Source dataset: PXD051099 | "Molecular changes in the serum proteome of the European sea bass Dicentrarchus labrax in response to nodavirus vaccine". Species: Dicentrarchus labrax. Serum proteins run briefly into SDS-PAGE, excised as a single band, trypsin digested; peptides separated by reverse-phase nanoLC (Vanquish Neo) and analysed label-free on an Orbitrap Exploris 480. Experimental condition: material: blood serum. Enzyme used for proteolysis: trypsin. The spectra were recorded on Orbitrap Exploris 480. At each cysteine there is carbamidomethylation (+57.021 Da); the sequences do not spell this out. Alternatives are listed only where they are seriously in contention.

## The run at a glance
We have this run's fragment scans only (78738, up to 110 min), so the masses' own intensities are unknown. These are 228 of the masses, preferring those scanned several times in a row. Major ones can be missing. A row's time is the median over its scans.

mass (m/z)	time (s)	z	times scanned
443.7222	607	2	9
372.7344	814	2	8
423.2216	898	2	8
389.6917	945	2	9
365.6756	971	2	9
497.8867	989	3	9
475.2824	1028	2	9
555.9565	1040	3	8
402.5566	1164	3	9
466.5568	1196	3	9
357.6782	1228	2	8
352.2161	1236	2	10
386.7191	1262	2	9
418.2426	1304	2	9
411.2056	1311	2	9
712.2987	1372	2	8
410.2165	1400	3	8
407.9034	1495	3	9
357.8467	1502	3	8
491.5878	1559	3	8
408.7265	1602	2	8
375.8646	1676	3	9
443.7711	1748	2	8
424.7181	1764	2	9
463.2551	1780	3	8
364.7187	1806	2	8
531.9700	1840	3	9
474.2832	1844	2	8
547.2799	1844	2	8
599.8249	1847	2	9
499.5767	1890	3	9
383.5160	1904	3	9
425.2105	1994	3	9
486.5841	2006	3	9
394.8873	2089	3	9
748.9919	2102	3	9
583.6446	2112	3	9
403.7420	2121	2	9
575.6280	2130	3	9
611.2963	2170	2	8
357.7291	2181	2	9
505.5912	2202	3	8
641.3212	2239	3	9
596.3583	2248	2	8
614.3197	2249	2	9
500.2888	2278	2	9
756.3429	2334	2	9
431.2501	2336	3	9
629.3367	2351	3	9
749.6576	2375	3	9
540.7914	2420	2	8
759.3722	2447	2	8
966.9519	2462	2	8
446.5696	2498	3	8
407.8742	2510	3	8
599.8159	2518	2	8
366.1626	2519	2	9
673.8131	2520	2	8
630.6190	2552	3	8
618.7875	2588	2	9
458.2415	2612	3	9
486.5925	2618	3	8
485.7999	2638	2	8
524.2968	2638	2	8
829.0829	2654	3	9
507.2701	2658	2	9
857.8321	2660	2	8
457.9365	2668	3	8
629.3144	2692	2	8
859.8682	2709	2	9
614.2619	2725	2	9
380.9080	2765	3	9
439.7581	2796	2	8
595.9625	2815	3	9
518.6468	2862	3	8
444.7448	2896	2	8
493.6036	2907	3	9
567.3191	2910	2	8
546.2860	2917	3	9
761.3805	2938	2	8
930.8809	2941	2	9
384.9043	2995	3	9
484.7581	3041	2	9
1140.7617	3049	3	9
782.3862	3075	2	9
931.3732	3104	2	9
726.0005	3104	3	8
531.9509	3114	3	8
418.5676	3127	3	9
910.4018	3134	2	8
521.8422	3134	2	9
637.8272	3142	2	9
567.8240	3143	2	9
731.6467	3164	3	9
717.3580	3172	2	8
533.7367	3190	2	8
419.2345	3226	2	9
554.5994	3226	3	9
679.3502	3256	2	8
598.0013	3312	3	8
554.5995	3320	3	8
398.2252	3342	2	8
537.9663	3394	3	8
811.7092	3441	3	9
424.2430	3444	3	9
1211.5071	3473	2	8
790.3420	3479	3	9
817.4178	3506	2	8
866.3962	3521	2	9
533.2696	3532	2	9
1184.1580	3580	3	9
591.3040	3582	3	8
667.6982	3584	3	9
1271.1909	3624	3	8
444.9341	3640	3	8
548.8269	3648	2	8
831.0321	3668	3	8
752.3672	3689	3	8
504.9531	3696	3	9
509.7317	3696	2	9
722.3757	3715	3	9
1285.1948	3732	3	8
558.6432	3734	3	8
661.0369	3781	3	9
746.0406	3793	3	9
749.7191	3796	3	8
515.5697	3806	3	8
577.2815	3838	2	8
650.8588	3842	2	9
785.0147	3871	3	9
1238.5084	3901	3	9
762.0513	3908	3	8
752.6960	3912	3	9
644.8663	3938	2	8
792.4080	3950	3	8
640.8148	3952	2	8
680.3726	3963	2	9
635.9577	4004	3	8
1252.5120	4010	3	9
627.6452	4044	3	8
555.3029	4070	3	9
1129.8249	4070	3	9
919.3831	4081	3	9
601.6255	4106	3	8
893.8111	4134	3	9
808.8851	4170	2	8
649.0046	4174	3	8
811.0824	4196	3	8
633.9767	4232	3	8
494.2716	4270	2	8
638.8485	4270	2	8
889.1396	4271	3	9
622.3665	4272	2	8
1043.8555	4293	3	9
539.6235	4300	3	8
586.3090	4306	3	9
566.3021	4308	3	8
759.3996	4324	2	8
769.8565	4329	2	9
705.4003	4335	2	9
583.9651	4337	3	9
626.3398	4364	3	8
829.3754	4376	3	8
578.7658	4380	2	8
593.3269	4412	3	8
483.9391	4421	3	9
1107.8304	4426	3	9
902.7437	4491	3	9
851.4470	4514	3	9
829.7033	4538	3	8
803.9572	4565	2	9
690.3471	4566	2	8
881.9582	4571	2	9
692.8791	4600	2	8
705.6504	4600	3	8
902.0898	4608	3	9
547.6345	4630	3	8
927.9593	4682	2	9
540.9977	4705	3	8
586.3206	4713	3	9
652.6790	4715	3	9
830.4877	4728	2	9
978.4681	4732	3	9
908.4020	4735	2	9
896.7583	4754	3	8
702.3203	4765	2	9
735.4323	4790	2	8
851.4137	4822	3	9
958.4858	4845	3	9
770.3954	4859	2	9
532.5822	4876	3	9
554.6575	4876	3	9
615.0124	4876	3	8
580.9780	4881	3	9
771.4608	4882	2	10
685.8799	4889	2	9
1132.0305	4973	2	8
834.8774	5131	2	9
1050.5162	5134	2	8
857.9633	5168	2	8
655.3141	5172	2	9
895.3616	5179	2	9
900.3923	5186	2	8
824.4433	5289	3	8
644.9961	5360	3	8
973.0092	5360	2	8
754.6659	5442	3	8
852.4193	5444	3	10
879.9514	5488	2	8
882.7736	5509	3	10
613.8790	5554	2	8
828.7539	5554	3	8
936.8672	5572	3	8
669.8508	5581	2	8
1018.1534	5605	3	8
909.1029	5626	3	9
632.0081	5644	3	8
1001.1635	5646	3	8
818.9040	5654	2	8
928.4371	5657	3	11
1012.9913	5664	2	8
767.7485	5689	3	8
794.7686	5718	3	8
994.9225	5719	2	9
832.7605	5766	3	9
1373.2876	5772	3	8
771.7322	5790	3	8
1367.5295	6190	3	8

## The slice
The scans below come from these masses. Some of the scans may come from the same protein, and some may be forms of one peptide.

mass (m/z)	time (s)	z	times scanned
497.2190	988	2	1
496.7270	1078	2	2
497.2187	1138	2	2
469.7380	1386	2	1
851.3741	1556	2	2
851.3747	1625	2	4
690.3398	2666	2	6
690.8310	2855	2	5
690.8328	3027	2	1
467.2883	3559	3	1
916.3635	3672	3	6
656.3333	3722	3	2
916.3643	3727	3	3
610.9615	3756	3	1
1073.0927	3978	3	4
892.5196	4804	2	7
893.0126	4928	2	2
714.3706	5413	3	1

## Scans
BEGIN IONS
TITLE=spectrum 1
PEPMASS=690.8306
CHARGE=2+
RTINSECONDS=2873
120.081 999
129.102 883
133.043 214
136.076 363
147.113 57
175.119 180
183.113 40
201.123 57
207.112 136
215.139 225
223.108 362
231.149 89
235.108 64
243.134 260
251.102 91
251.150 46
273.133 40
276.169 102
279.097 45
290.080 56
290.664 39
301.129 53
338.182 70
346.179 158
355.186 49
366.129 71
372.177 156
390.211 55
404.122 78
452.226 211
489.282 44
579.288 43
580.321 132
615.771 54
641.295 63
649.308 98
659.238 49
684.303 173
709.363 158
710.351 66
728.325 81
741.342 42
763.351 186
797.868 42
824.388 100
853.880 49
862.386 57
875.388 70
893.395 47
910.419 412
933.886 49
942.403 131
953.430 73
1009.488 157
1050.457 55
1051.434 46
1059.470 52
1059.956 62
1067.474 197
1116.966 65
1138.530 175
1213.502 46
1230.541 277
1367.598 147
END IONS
Rank 1: LEQ[+0.9840]VFNCVNTR (confidence 99%)
Matched peaks: 120.081 immonium F; 133.043 immonium C(cam); 175.119 y1; 215.139 a2; 243.134 b2; 276.169 y2; 372.177 b3; 390.211 y3; 489.282 y4; 649.308 y5; 763.351 y6; 893.395 y7-NH3; 910.419 y7; 1009.488 y8; 1138.530 y9

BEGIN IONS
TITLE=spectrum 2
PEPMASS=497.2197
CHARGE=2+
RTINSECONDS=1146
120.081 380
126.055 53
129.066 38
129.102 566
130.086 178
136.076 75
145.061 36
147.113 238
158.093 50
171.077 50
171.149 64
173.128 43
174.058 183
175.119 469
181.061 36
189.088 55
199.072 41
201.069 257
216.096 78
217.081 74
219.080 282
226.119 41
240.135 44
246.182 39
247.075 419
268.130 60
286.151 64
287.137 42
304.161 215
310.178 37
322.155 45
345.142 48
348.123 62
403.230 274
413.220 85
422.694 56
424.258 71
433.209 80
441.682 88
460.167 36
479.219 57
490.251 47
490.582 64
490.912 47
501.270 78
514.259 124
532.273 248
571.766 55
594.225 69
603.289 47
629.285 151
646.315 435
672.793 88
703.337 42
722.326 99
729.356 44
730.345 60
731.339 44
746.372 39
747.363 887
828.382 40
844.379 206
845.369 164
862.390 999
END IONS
Rank 1: MDTNEVQ[+0.9840]R (confidence 99%)
Matched peaks: 158.093 y1-NH3; 175.119 y1; 189.088 internal-DT-CO; 199.072 internal-DT-H2O; 216.096 internal-TN; 217.081 internal-DT; 219.080 a2; 247.075 b2; 286.151 y2-H2O; 287.137 y2-NH3; 304.161 y2; 345.142 internal-TNE; 348.123 b3; 403.230 y3; 422.694 y7-H2O^2; 460.167 internal-DTNE; 514.259 y4-H2O; 532.273 y4; 629.285 y5-NH3; 646.315 y5; 729.356 y6-H2O; 747.363 y6; 844.379 y7-H2O; 845.369 y7-NH3; 862.390 y7

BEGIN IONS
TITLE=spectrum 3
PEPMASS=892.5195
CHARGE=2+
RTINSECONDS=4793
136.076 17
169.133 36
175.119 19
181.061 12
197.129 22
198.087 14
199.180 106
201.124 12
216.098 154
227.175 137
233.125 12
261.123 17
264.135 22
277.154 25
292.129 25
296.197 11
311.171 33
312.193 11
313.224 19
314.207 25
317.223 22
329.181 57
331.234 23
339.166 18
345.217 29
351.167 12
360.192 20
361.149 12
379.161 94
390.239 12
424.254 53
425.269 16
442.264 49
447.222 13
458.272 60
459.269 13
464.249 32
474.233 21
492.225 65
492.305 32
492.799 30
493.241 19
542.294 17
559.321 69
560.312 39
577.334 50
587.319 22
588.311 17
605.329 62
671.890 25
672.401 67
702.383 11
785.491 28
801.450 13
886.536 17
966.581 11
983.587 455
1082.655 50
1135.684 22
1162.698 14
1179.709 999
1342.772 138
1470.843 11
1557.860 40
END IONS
Rank 1: ILSQYPVPTIITPSVR (confidence 99%)
Matched peaks: 136.076 immonium Y; 169.133 internal-PV-CO; 175.119 y1; 197.129 internal-PV; 198.087 internal-SQ-H2O; 199.180 a2; 201.124 internal-LS; 216.098 internal-SQ; 227.175 b2; 261.123 internal-YP; 264.135 internal-QY-CO; 292.129 internal-QY; 296.197 b3-H2O; 311.171 internal-LSQ-H2O; 312.193 internal-PTI; 314.207 b3; 329.181 internal-LSQ; 360.192 internal-YPV; 361.149 internal-SQY-H2O; 379.161 internal-SQY; 424.254 b4-H2O; 442.264 b4; 458.272 y4; 542.294 y5-NH3; 559.321 y5; 577.334 a5; 587.319 b5-H2O; 605.329 b5; 671.890 y12^2; 672.401 y6; 702.383 b6; 785.491 y7; 801.450 b7; 886.536 y8; 983.587 y9; 1082.655 y10; 1179.709 y11; 1342.772 y12; 1470.843 y13; 1557.860 y14

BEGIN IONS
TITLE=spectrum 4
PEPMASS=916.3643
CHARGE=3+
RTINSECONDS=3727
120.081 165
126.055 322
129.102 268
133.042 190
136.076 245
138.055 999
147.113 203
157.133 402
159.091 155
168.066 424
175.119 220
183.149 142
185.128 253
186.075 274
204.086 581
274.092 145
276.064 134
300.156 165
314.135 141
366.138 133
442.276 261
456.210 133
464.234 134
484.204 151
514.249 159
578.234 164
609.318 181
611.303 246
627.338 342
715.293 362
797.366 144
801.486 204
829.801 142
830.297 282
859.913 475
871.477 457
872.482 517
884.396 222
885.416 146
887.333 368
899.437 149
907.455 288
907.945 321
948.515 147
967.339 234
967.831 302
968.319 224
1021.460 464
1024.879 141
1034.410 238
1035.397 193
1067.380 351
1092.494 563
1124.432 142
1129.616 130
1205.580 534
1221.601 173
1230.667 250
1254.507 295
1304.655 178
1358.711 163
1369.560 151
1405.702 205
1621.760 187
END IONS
Rank 1: LADSNLSLCDCEDGYFGDHCENR (confidence 99%)
Matched peaks: 120.081 immonium F; 133.042 immonium C(cam); 136.076 immonium Y; 157.133 a2; 175.119 y1; 185.128 b2; 300.156 b3; 484.204 b5-NH3; 578.234 y4; 715.293 y5; 829.801 y13^2; 830.297 y13^2+i; 887.333 y7; 967.339 y15^2; 1034.410 y8; 1067.380 y17^2; 1254.507 y10

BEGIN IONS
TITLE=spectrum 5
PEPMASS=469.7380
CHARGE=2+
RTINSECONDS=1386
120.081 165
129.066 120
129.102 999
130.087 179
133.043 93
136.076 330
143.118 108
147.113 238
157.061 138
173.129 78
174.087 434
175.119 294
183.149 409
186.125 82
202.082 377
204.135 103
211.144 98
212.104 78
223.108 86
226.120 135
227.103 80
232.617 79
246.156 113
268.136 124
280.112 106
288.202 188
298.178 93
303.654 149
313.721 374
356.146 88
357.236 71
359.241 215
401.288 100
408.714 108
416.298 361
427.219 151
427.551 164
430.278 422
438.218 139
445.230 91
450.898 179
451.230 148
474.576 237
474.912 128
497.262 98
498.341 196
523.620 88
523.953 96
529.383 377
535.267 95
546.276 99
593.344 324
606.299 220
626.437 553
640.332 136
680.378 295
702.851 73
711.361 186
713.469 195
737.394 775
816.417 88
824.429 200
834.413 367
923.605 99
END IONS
Rank 1: NSGSYALAR (confidence 99%)
Matched peaks: 136.076 immonium Y; 174.087 a2; 175.119 y1; 202.082 b2; 246.156 y2; 359.241 y3; 430.278 y4; 593.344 y5; 680.378 y6; 737.394 y7; 824.429 y8

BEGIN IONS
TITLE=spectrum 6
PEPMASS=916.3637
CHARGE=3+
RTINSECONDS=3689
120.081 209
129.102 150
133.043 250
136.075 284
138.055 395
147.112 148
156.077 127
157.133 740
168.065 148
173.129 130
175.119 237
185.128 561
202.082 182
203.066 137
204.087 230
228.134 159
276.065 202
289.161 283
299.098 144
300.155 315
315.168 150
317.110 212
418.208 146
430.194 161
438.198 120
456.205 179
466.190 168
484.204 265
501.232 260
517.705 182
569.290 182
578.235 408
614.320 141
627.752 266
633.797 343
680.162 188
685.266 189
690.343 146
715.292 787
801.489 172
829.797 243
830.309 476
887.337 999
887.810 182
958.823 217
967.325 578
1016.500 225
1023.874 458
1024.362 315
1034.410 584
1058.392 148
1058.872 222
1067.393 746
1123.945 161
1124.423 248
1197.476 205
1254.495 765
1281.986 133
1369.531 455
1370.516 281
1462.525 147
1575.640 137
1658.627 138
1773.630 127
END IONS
The same precursor as scan 4. The peaks in common include that scan's y4, y5, y7, y8, y10, y13^2, y15^2 and y17^2.
Rank 1: LADSNLSLCDCEDGYFGDHCENR (confidence 99%)
Matched peaks: 120.081 immonium F; 133.043 immonium C(cam); 136.075 immonium Y; 157.133 a2; 175.119 y1; 185.128 b2; 202.082 internal-SN; 203.066 internal-DS; 228.134 internal-NL; 276.065 internal-CD; 289.161 y2; 299.098 internal-DSN-H2O; 300.155 b3; 315.168 internal-SNL; 317.110 internal-DSN; 418.208 y3; 430.194 internal-DSNL; 484.204 b5-NH3; 501.232 b5; 517.705 y8^2; 578.235 y4; 614.320 b6; 627.752 y10^2; 685.266 y11^2; 715.292 y5; 829.797 y13^2; 830.309 y6; 887.337 y7; 958.823 y15-NH3^2; 967.325 y15^2; 1023.874 y16^2; 1034.410 y8; 1058.392 y17-H2O^2; 1058.872 y17-NH3^2; 1067.393 y17^2; 1123.945 y18^2; 1197.476 y9; 1254.495 y10; 1281.986 y21^2; 1369.531 y11; 1658.627 y13; 1773.630 y14

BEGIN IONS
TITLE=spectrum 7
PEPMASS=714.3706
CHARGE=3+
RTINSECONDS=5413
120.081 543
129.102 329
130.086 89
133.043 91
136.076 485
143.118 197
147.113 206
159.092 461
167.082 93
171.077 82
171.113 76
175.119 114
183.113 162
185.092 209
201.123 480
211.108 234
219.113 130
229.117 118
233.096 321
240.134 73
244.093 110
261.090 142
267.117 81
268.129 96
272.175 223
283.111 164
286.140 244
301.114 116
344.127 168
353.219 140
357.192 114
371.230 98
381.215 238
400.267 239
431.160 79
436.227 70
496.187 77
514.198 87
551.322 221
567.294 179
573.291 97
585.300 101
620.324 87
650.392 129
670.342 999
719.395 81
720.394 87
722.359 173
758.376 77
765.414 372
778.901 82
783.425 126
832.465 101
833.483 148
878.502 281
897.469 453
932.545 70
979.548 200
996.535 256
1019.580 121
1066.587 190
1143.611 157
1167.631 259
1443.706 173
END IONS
Rank 1: EVGLWIGNEFVNLPHNFR (confidence 99%)
Matched peaks: 120.081 immonium F; 143.118 internal-GL-CO; 159.092 immonium W; 171.113 internal-GL; 175.119 y1; 201.123 a2; 211.108 b2-H2O; 229.117 b2; 244.093 internal-NE; 268.129 b3-H2O; 286.140 b3; 301.114 internal-GNE; 357.192 internal-GLW; 381.215 b4-H2O; 436.227 y3; 567.294 b5-H2O; 573.291 y4; 585.300 b5; 670.342 y5; 722.359 y12^2; 778.901 y13^2; 783.425 y6; 897.469 y7; 996.535 y8; 1143.611 y9; 1443.706 y12

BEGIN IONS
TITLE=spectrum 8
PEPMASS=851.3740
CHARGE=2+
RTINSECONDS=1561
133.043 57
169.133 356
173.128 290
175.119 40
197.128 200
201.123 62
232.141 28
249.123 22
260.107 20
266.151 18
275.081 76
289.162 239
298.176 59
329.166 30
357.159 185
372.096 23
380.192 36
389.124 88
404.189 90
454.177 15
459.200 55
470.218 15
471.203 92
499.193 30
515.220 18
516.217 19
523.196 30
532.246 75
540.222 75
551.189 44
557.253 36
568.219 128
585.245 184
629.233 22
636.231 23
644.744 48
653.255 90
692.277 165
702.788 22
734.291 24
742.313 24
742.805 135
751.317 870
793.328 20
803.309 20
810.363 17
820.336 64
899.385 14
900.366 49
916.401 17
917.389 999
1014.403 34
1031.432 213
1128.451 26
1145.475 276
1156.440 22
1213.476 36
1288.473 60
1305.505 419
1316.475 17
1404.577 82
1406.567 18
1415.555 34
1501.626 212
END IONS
Rank 1: SIPVCNNPQCQN[+0.9840]GGR (confidence 99%)
Matched peaks: 133.043 immonium C(cam); 169.133 internal-PV-CO; 173.128 a2; 175.119 y1; 197.128 internal-PV; 201.123 b2; 232.141 y2; 260.107 internal-VC; 275.081 internal-CN; 289.162 y3; 298.176 b3; 357.159 internal-PVC; 389.124 internal-CNN; 404.189 y4; 459.200 y8^2; 471.203 internal-PVCN; 515.220 y5-NH3; 516.217 y9^2; 532.246 y5; 585.245 internal-PVCNN; 629.233 internal-PQCQN[+0.9840]; 644.744 y11-NH3^2; 653.255 y11^2; 692.277 y6; 702.788 y12^2; 742.805 y13-NH3^2; 751.317 y13^2; 803.309 y7-NH3; 820.336 y7; 900.366 y8-NH3; 917.389 y8; 1014.403 y9-NH3; 1031.432 y9; 1128.451 y10-NH3; 1145.475 y10; 1288.473 y11-NH3; 1305.505 y11; 1404.577 y12; 1501.626 y13

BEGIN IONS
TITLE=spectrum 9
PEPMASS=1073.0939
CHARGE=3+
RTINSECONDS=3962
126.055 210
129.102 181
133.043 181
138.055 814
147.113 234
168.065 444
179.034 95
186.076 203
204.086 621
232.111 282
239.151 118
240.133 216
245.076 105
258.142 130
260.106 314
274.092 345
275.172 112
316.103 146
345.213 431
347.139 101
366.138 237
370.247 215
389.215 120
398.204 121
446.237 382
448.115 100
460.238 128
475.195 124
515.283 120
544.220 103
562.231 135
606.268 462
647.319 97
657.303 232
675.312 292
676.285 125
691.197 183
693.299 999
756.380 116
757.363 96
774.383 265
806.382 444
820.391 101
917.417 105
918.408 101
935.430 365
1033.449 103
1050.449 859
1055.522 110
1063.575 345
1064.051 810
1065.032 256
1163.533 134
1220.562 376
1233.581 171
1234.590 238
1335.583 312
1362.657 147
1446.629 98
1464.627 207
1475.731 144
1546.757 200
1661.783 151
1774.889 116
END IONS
Rank 1: none found

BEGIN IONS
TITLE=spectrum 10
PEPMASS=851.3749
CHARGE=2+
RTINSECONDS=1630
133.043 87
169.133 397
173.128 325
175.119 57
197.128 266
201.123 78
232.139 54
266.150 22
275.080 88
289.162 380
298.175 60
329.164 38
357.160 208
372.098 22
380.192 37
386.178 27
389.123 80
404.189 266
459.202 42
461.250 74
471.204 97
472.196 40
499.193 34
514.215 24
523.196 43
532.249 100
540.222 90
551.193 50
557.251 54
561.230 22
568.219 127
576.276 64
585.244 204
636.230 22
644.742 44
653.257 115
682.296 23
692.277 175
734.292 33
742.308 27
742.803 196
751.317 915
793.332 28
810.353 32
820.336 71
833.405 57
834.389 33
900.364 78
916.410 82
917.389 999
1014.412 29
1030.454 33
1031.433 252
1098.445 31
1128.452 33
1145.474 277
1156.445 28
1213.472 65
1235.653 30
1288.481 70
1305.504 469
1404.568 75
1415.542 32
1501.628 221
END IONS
Same precursor as scan 8. Shared peaks include scan 8's y8^2, y9, y10, y11, y11^2, y12, y13 and y13^2.
Rank 1: SIPVCNNPQCQN[+0.9840]GGR (confidence 99%)
Matched peaks: 133.043 immonium C(cam); 169.133 internal-PV-CO; 173.128 a2; 175.119 y1; 197.128 internal-PV; 201.123 b2; 232.139 y2; 275.080 internal-CN; 289.162 y3; 298.175 b3; 357.160 internal-PVC; 386.178 y4-H2O; 389.123 internal-CNN; 404.189 y4; 459.202 y8^2; 471.204 internal-PVCN; 532.249 y5; 585.244 internal-PVCNN; 644.742 y11-NH3^2; 653.257 y11^2; 682.296 internal-PVCNNP; 692.277 y6; 742.803 y13-NH3^2; 751.317 y13^2; 820.336 y7; 900.364 y8-NH3; 917.389 y8; 1014.412 y9-NH3; 1031.433 y9; 1128.452 y10-NH3; 1145.474 y10; 1288.481 y11-NH3; 1305.504 y11; 1404.568 y12; 1501.628 y13

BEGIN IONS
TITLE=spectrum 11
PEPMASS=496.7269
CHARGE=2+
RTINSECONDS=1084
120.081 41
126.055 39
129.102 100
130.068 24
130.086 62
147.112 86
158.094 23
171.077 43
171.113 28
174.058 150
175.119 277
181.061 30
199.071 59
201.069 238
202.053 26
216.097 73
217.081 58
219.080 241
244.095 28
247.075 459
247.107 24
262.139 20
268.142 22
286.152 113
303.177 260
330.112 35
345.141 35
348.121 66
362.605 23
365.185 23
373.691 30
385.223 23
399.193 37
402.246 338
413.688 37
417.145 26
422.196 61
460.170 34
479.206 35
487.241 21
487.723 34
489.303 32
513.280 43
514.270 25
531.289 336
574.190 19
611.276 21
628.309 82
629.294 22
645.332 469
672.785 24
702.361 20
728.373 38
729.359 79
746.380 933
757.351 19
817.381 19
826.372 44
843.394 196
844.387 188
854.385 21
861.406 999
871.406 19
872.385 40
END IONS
Compared with scan 2, this peptide measures about 0.99 Da lighter. Recurring here: that scan's b2, b3 and y1. Moved by the same mass: that scan's y2 to 303.177, y3 to 402.246, y4 to 531.289, y5 to 645.332, y6 to 746.380.
Rank 1: MDTNEVQR (confidence 99%)
Matched peaks: 158.094 y1-NH3; 175.119 y1; 199.071 internal-DT-H2O; 216.097 internal-TN; 217.081 internal-DT; 219.080 a2; 244.095 internal-NE; 247.075 b2; 286.152 y2-NH3; 303.177 y2; 330.112 b3-H2O; 345.141 internal-TNE; 348.121 b3; 373.691 y6^2; 385.223 y3-NH3; 402.246 y3; 460.170 internal-DTNE; 487.723 p-H2O^2; 513.280 y4-H2O; 531.289 y4; 628.309 y5-NH3; 645.332 y5; 728.373 y6-H2O; 729.359 y6-NH3; 746.380 y6; 843.394 y7-H2O; 844.387 y7-NH3; 861.406 y7

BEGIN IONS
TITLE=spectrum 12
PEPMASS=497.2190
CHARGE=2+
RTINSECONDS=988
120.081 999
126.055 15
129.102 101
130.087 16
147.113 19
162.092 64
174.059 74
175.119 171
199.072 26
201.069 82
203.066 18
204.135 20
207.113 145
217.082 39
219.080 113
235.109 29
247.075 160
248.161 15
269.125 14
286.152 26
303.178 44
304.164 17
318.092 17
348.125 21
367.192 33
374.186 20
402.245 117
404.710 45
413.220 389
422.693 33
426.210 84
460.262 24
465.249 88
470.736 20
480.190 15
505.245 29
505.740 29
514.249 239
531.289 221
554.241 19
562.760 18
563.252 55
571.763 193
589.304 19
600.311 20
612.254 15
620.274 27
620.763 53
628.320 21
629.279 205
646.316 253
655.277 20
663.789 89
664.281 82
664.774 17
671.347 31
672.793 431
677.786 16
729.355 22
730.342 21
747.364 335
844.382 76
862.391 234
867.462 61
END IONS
The same precursor as scan 2, but 3 min earlier. A modification may sit on another residue here, which would move the fragments between the two sites. Shared peaks include that scan's b2, b3, y1, y5, y6 and y7.
Rank 1: MDTN[+0.9840]EVQR (confidence 99%)
Matched peaks: 175.119 y1; 219.080 a2; 247.075 b2; 286.152 y2-NH3; 303.178 y2; 348.125 b3; 374.186 y6^2; 402.245 y3; 422.693 y7-H2O^2; 531.289 y4; 646.316 y5; 729.355 y6-H2O; 730.342 y6-NH3; 747.364 y6; 844.382 y7-H2O; 862.391 y7

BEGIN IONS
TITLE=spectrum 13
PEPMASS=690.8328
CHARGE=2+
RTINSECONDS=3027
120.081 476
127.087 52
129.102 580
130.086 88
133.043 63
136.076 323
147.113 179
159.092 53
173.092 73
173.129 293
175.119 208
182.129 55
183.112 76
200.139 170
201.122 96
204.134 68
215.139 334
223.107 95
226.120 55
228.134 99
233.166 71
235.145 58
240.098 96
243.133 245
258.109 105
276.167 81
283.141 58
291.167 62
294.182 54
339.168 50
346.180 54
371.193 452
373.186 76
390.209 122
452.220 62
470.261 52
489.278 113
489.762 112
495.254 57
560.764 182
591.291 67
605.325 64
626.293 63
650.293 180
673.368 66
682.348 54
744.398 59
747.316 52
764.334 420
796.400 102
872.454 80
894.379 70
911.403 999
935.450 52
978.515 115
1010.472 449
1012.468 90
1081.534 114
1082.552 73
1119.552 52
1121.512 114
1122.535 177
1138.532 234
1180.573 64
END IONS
Rank 1: LEQVFN[+0.9840]CVNTR (confidence 50%); alternatively LEQVFNCVN[+0.9840]TR (confidence 10%)
Same sequence; the site is what is uncertain.
Matched peaks, taking the likeliest candidate: 120.081 immonium F; 133.043 immonium C(cam); 175.119 y1; 200.139 internal-QV-CO; 215.139 a2; 228.134 internal-QV; 240.098 internal-EQ-H2O; 243.133 b2; 258.109 internal-EQ; 276.167 y2; 371.193 b3; 373.186 y3-NH3; 390.209 y3; 470.261 b4; 489.278 y4; 560.764 y9-H2O^2; 747.316 y6-NH3; 764.334 y6; 894.379 y7-NH3; 911.403 y7; 1010.472 y8; 1121.512 y9-NH3; 1138.532 y9

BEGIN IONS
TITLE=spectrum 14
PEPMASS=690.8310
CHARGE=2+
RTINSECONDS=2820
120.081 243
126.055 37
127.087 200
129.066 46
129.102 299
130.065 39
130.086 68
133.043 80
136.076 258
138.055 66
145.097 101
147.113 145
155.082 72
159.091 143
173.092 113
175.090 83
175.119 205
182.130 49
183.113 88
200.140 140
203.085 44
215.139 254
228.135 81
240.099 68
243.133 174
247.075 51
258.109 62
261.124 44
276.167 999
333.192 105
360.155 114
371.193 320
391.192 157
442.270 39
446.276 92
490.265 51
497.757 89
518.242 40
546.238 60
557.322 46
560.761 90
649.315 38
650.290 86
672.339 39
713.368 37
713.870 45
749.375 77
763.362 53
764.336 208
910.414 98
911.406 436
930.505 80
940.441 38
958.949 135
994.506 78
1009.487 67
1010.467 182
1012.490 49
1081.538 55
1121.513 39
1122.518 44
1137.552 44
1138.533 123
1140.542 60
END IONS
Same precursor as scan 1. A modification may sit on another residue here, which would move the fragments between the two sites. Shared peaks include scan 1's b2, y1, y2 and y9.
Rank 1: LEQVFNCVN[+0.9840]TR (confidence 99%)
Matched peaks: 120.081 immonium F; 133.043 immonium C(cam); 175.119 y1; 200.140 internal-QV-CO; 215.139 a2; 228.135 internal-QV; 240.099 internal-EQ-H2O; 243.133 b2; 258.109 internal-EQ; 276.167 y2; 371.193 b3; 391.192 y3; 490.265 y4; 560.761 y9-H2O^2; 650.290 y5; 713.368 b6-H2O; 764.336 y6; 911.406 y7; 1010.467 y8; 1121.513 y9-NH3; 1122.518 y9-NH3+i; 1138.533 y9

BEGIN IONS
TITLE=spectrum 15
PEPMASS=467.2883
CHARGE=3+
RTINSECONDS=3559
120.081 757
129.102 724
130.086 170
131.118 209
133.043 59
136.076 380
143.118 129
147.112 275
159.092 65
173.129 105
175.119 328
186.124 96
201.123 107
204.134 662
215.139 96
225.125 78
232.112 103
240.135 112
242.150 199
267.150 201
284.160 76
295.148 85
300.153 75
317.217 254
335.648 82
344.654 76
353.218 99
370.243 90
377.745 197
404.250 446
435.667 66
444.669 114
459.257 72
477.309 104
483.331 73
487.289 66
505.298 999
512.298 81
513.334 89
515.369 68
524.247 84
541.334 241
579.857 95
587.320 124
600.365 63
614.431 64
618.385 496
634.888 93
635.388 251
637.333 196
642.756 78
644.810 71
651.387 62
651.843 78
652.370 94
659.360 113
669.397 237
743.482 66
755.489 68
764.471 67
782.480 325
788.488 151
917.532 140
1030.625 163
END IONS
Rank 1: LQKIEGLITSLGK (confidence 99%)
Matched peaks: 129.102 y1-H2O; 130.086 y1-NH3; 147.112 y1; 173.129 internal-SL-CO; 186.124 y2-H2O; 201.123 internal-SL; 204.134 y2; 215.139 internal-IT; 225.125 b2-NH3; 242.150 b2; 300.153 internal-IEG; 317.217 y3; 353.218 b3-NH3; 370.243 b3; 404.250 y4; 483.331 b4; 487.289 y5-H2O; 505.298 y5; 579.857 y11^2; 600.365 y6-H2O; 618.385 y6; 634.888 y12-H2O^2; 651.387 b6-H2O; 652.370 b6-NH3; 669.397 b6; 764.471 b7-H2O; 782.480 b7; 788.488 y8; 917.532 y9; 1030.625 y10

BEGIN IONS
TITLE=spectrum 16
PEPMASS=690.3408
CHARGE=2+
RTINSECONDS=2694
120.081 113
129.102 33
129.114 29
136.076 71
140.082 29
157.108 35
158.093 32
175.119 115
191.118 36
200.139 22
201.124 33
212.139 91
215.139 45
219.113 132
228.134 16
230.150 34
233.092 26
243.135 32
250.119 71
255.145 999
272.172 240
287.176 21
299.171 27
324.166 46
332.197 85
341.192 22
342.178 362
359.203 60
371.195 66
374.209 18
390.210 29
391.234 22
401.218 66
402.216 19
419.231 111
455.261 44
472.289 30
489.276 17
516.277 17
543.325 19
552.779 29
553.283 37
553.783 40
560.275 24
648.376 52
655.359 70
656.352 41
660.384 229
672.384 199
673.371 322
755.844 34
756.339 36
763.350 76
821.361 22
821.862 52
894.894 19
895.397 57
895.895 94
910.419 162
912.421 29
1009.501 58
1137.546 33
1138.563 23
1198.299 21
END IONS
Relative to scan 1, the neutral mass is about 0.98 Da lighter. The peaks in common include scan 1's b2, y1, y3, y4, y6 and y7. Moved by the same mass: that scan's b3 to 371.195, y9 to 1137.546.
Rank 1: LEQVFNCVNTR (confidence 99%)
Matched peaks: 120.081 immonium F; 129.114 immonium R; 157.108 y1-H2O; 158.093 y1-NH3; 175.119 y1; 215.139 a2; 243.135 b2; 371.195 b3; 390.210 y3; 489.276 y4; 560.275 y9-H2O^2; 763.350 y6; 910.419 y7; 1137.546 y9

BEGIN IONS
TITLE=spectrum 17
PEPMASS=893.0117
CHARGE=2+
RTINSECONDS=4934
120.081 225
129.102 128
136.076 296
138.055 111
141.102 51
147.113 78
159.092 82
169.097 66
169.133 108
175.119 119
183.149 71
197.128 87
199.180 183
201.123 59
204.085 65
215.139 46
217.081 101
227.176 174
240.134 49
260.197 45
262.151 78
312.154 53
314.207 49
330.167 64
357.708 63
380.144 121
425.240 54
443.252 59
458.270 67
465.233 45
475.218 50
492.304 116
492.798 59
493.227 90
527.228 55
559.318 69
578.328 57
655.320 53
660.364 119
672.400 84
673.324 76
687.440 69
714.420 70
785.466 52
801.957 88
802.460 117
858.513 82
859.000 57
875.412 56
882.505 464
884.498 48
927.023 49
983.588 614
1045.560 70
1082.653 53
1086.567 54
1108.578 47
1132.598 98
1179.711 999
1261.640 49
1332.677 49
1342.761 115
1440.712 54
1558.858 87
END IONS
Against scan 3, the neutral mass is about 0.98 Da heavier. The peaks in common include that scan's y1, y4, y5, y6, y9, y10, y11 and y12. Moved by the same mass: that scan's b4 to 443.252, y14 to 1558.858.
Rank 1: ILSQ[+0.9840]YPVPTIITPSVR (confidence 99%)
Matched peaks: 136.076 immonium Y; 169.133 internal-PV-CO; 175.119 y1; 197.128 internal-PV; 199.180 a2; 201.123 internal-LS; 215.139 internal-TI; 217.081 internal-SQ[+0.9840]; 227.176 b2; 312.154 internal-LSQ[+0.9840]-H2O; 314.207 b3; 330.167 internal-LSQ[+0.9840]; 380.144 internal-SQ[+0.9840]Y; 425.240 b4-H2O; 443.252 b4; 458.270 y4; 492.304 y9^2; 493.227 internal-LSQ[+0.9840]Y; 559.318 y5; 672.400 y6; 884.498 p-NH3^2; 983.588 y9; 1082.653 y10; 1179.711 y11; 1342.761 y12; 1558.858 y14

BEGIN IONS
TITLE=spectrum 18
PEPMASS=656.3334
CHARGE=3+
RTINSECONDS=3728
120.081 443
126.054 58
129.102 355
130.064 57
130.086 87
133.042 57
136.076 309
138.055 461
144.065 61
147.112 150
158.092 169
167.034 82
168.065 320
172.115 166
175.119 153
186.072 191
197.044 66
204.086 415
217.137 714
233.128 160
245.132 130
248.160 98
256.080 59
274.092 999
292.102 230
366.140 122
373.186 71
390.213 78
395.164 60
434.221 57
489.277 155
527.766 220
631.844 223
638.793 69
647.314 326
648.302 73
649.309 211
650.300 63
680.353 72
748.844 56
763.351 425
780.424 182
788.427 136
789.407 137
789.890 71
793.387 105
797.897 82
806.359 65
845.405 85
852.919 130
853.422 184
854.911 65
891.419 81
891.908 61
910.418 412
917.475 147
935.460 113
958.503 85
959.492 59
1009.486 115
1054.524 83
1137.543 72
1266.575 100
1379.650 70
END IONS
Against scan 16, the neutral mass is about 587.31 Da heavier. Recurring here: scan 16's y1, y3, y4, y6, y7 and y9. Moved by the same mass: scan 16's b3 to 958.503 (b8 here).
Rank 1: MIQSKLEQVFNCVNTR (confidence 99%)
Matched peaks: 120.081 immonium F; 133.042 immonium C(cam); 158.092 y1-NH3; 175.119 y1; 217.137 a2; 245.132 b2; 373.186 b3; 390.213 y3; 489.277 y4; 649.309 y5; 763.351 y6; 797.897 y13^2; 852.919 y14-H2O^2; 853.422 y14-NH3^2; 910.418 y7; 958.503 b8; 1009.486 y8; 1137.543 y9; 1266.575 y10

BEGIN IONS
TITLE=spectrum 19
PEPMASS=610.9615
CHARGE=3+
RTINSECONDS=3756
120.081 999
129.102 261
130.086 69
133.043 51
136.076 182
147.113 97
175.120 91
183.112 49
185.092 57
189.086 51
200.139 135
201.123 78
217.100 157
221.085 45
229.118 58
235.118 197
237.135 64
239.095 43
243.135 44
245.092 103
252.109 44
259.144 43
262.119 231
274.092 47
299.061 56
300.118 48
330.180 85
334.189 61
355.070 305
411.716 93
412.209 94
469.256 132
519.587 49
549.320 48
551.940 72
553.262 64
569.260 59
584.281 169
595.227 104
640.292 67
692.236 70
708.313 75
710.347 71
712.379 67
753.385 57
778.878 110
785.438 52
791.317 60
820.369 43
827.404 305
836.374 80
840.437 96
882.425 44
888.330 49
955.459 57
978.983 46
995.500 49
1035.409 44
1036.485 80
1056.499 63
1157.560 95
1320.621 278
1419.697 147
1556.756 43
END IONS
Rank 1: HNPDMLQLELSGYDAK (confidence 90%)
Matched peaks: 129.102 y1-H2O; 130.086 y1-NH3; 136.076 immonium Y; 147.113 y1; 200.139 y2-H2O; 201.123 y2-NH3; 252.109 b2; 553.262 y5; 595.227 b5; 640.292 y6; 708.313 b6; 753.385 y7; 836.374 b7; 882.425 y8; 995.500 y9

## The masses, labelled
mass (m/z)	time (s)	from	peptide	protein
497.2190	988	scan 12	MDTN[+0.9840]EVQR	EGF-like domain-containing protein (A0A8C4H5Z3)
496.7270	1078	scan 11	MDTNEVQR	EGF-like domain-containing protein (A0A8C4H5Z3)
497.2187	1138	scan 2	MDTNEVQ[+0.9840]R	EGF-like domain-containing protein (A0A8C4H5Z3)
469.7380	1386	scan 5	NSGSYALAR	ca6
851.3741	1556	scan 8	SIPVCNNPQCQN[+0.9840]GGR	EGF-like domain-containing protein (A0A8C4H5Z3)
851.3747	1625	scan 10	SIPVCNNPQCQN[+0.9840]GGR	EGF-like domain-containing protein (A0A8C4H5Z3)
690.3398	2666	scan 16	LEQVFNCVNTR	EGF-like domain-containing protein (A0A8C4H5Z3)
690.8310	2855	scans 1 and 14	LEQ[+0.9840]VFNCVNTR	EGF-like domain-containing protein (A0A8C4H5Z3)
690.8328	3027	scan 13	LEQVFN[+0.9840]CVNTR (only a guess)	EGF-like domain-containing protein (A0A8C4H5Z3), if the peptide is right
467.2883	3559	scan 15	LQKIEGLITSLGK	ca6
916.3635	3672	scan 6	LADSNLSLCDCEDGYFGDHCENR	EGF-like domain-containing protein (A0A8C4H5Z3)
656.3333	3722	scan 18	MIQSKLEQVFNCVNTR	EGF-like domain-containing protein (A0A8C4H5Z3)
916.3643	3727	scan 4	LADSNLSLCDCEDGYFGDHCENR	EGF-like domain-containing protein (A0A8C4H5Z3)
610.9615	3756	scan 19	HNPDMLQLELSGYDAK	ca6
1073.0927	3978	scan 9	unknown	-
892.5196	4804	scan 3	ILSQYPVPTIITPSVR	EGF-like domain-containing protein (A0A8C4H5Z3)
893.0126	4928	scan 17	ILSQ[+0.9840]YPVPTIITPSVR	EGF-like domain-containing protein (A0A8C4H5Z3)
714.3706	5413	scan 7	EVGLWIGNEFVNLPHNFR	ca6

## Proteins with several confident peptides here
- Scans 1, 2, 3, 4, 6, 8, 10, 11, 12, 14, 16, 17 and 18: 6 peptides of EGF-like domain-containing protein (LOC127374539, A0A8C4H5Z3). These scans cover residues 456-470, 474-520 and 523-538 of its 540 residues. Scan 13 may belong here too.
- Scans 5, 7, 15 and 19: 4 peptides of Carbonic anhydrase 6 (ca6, A0A8C4I1A0). These scans cover residues 63-78, 301-313, 344-352 and 402-419 of its 539 residues.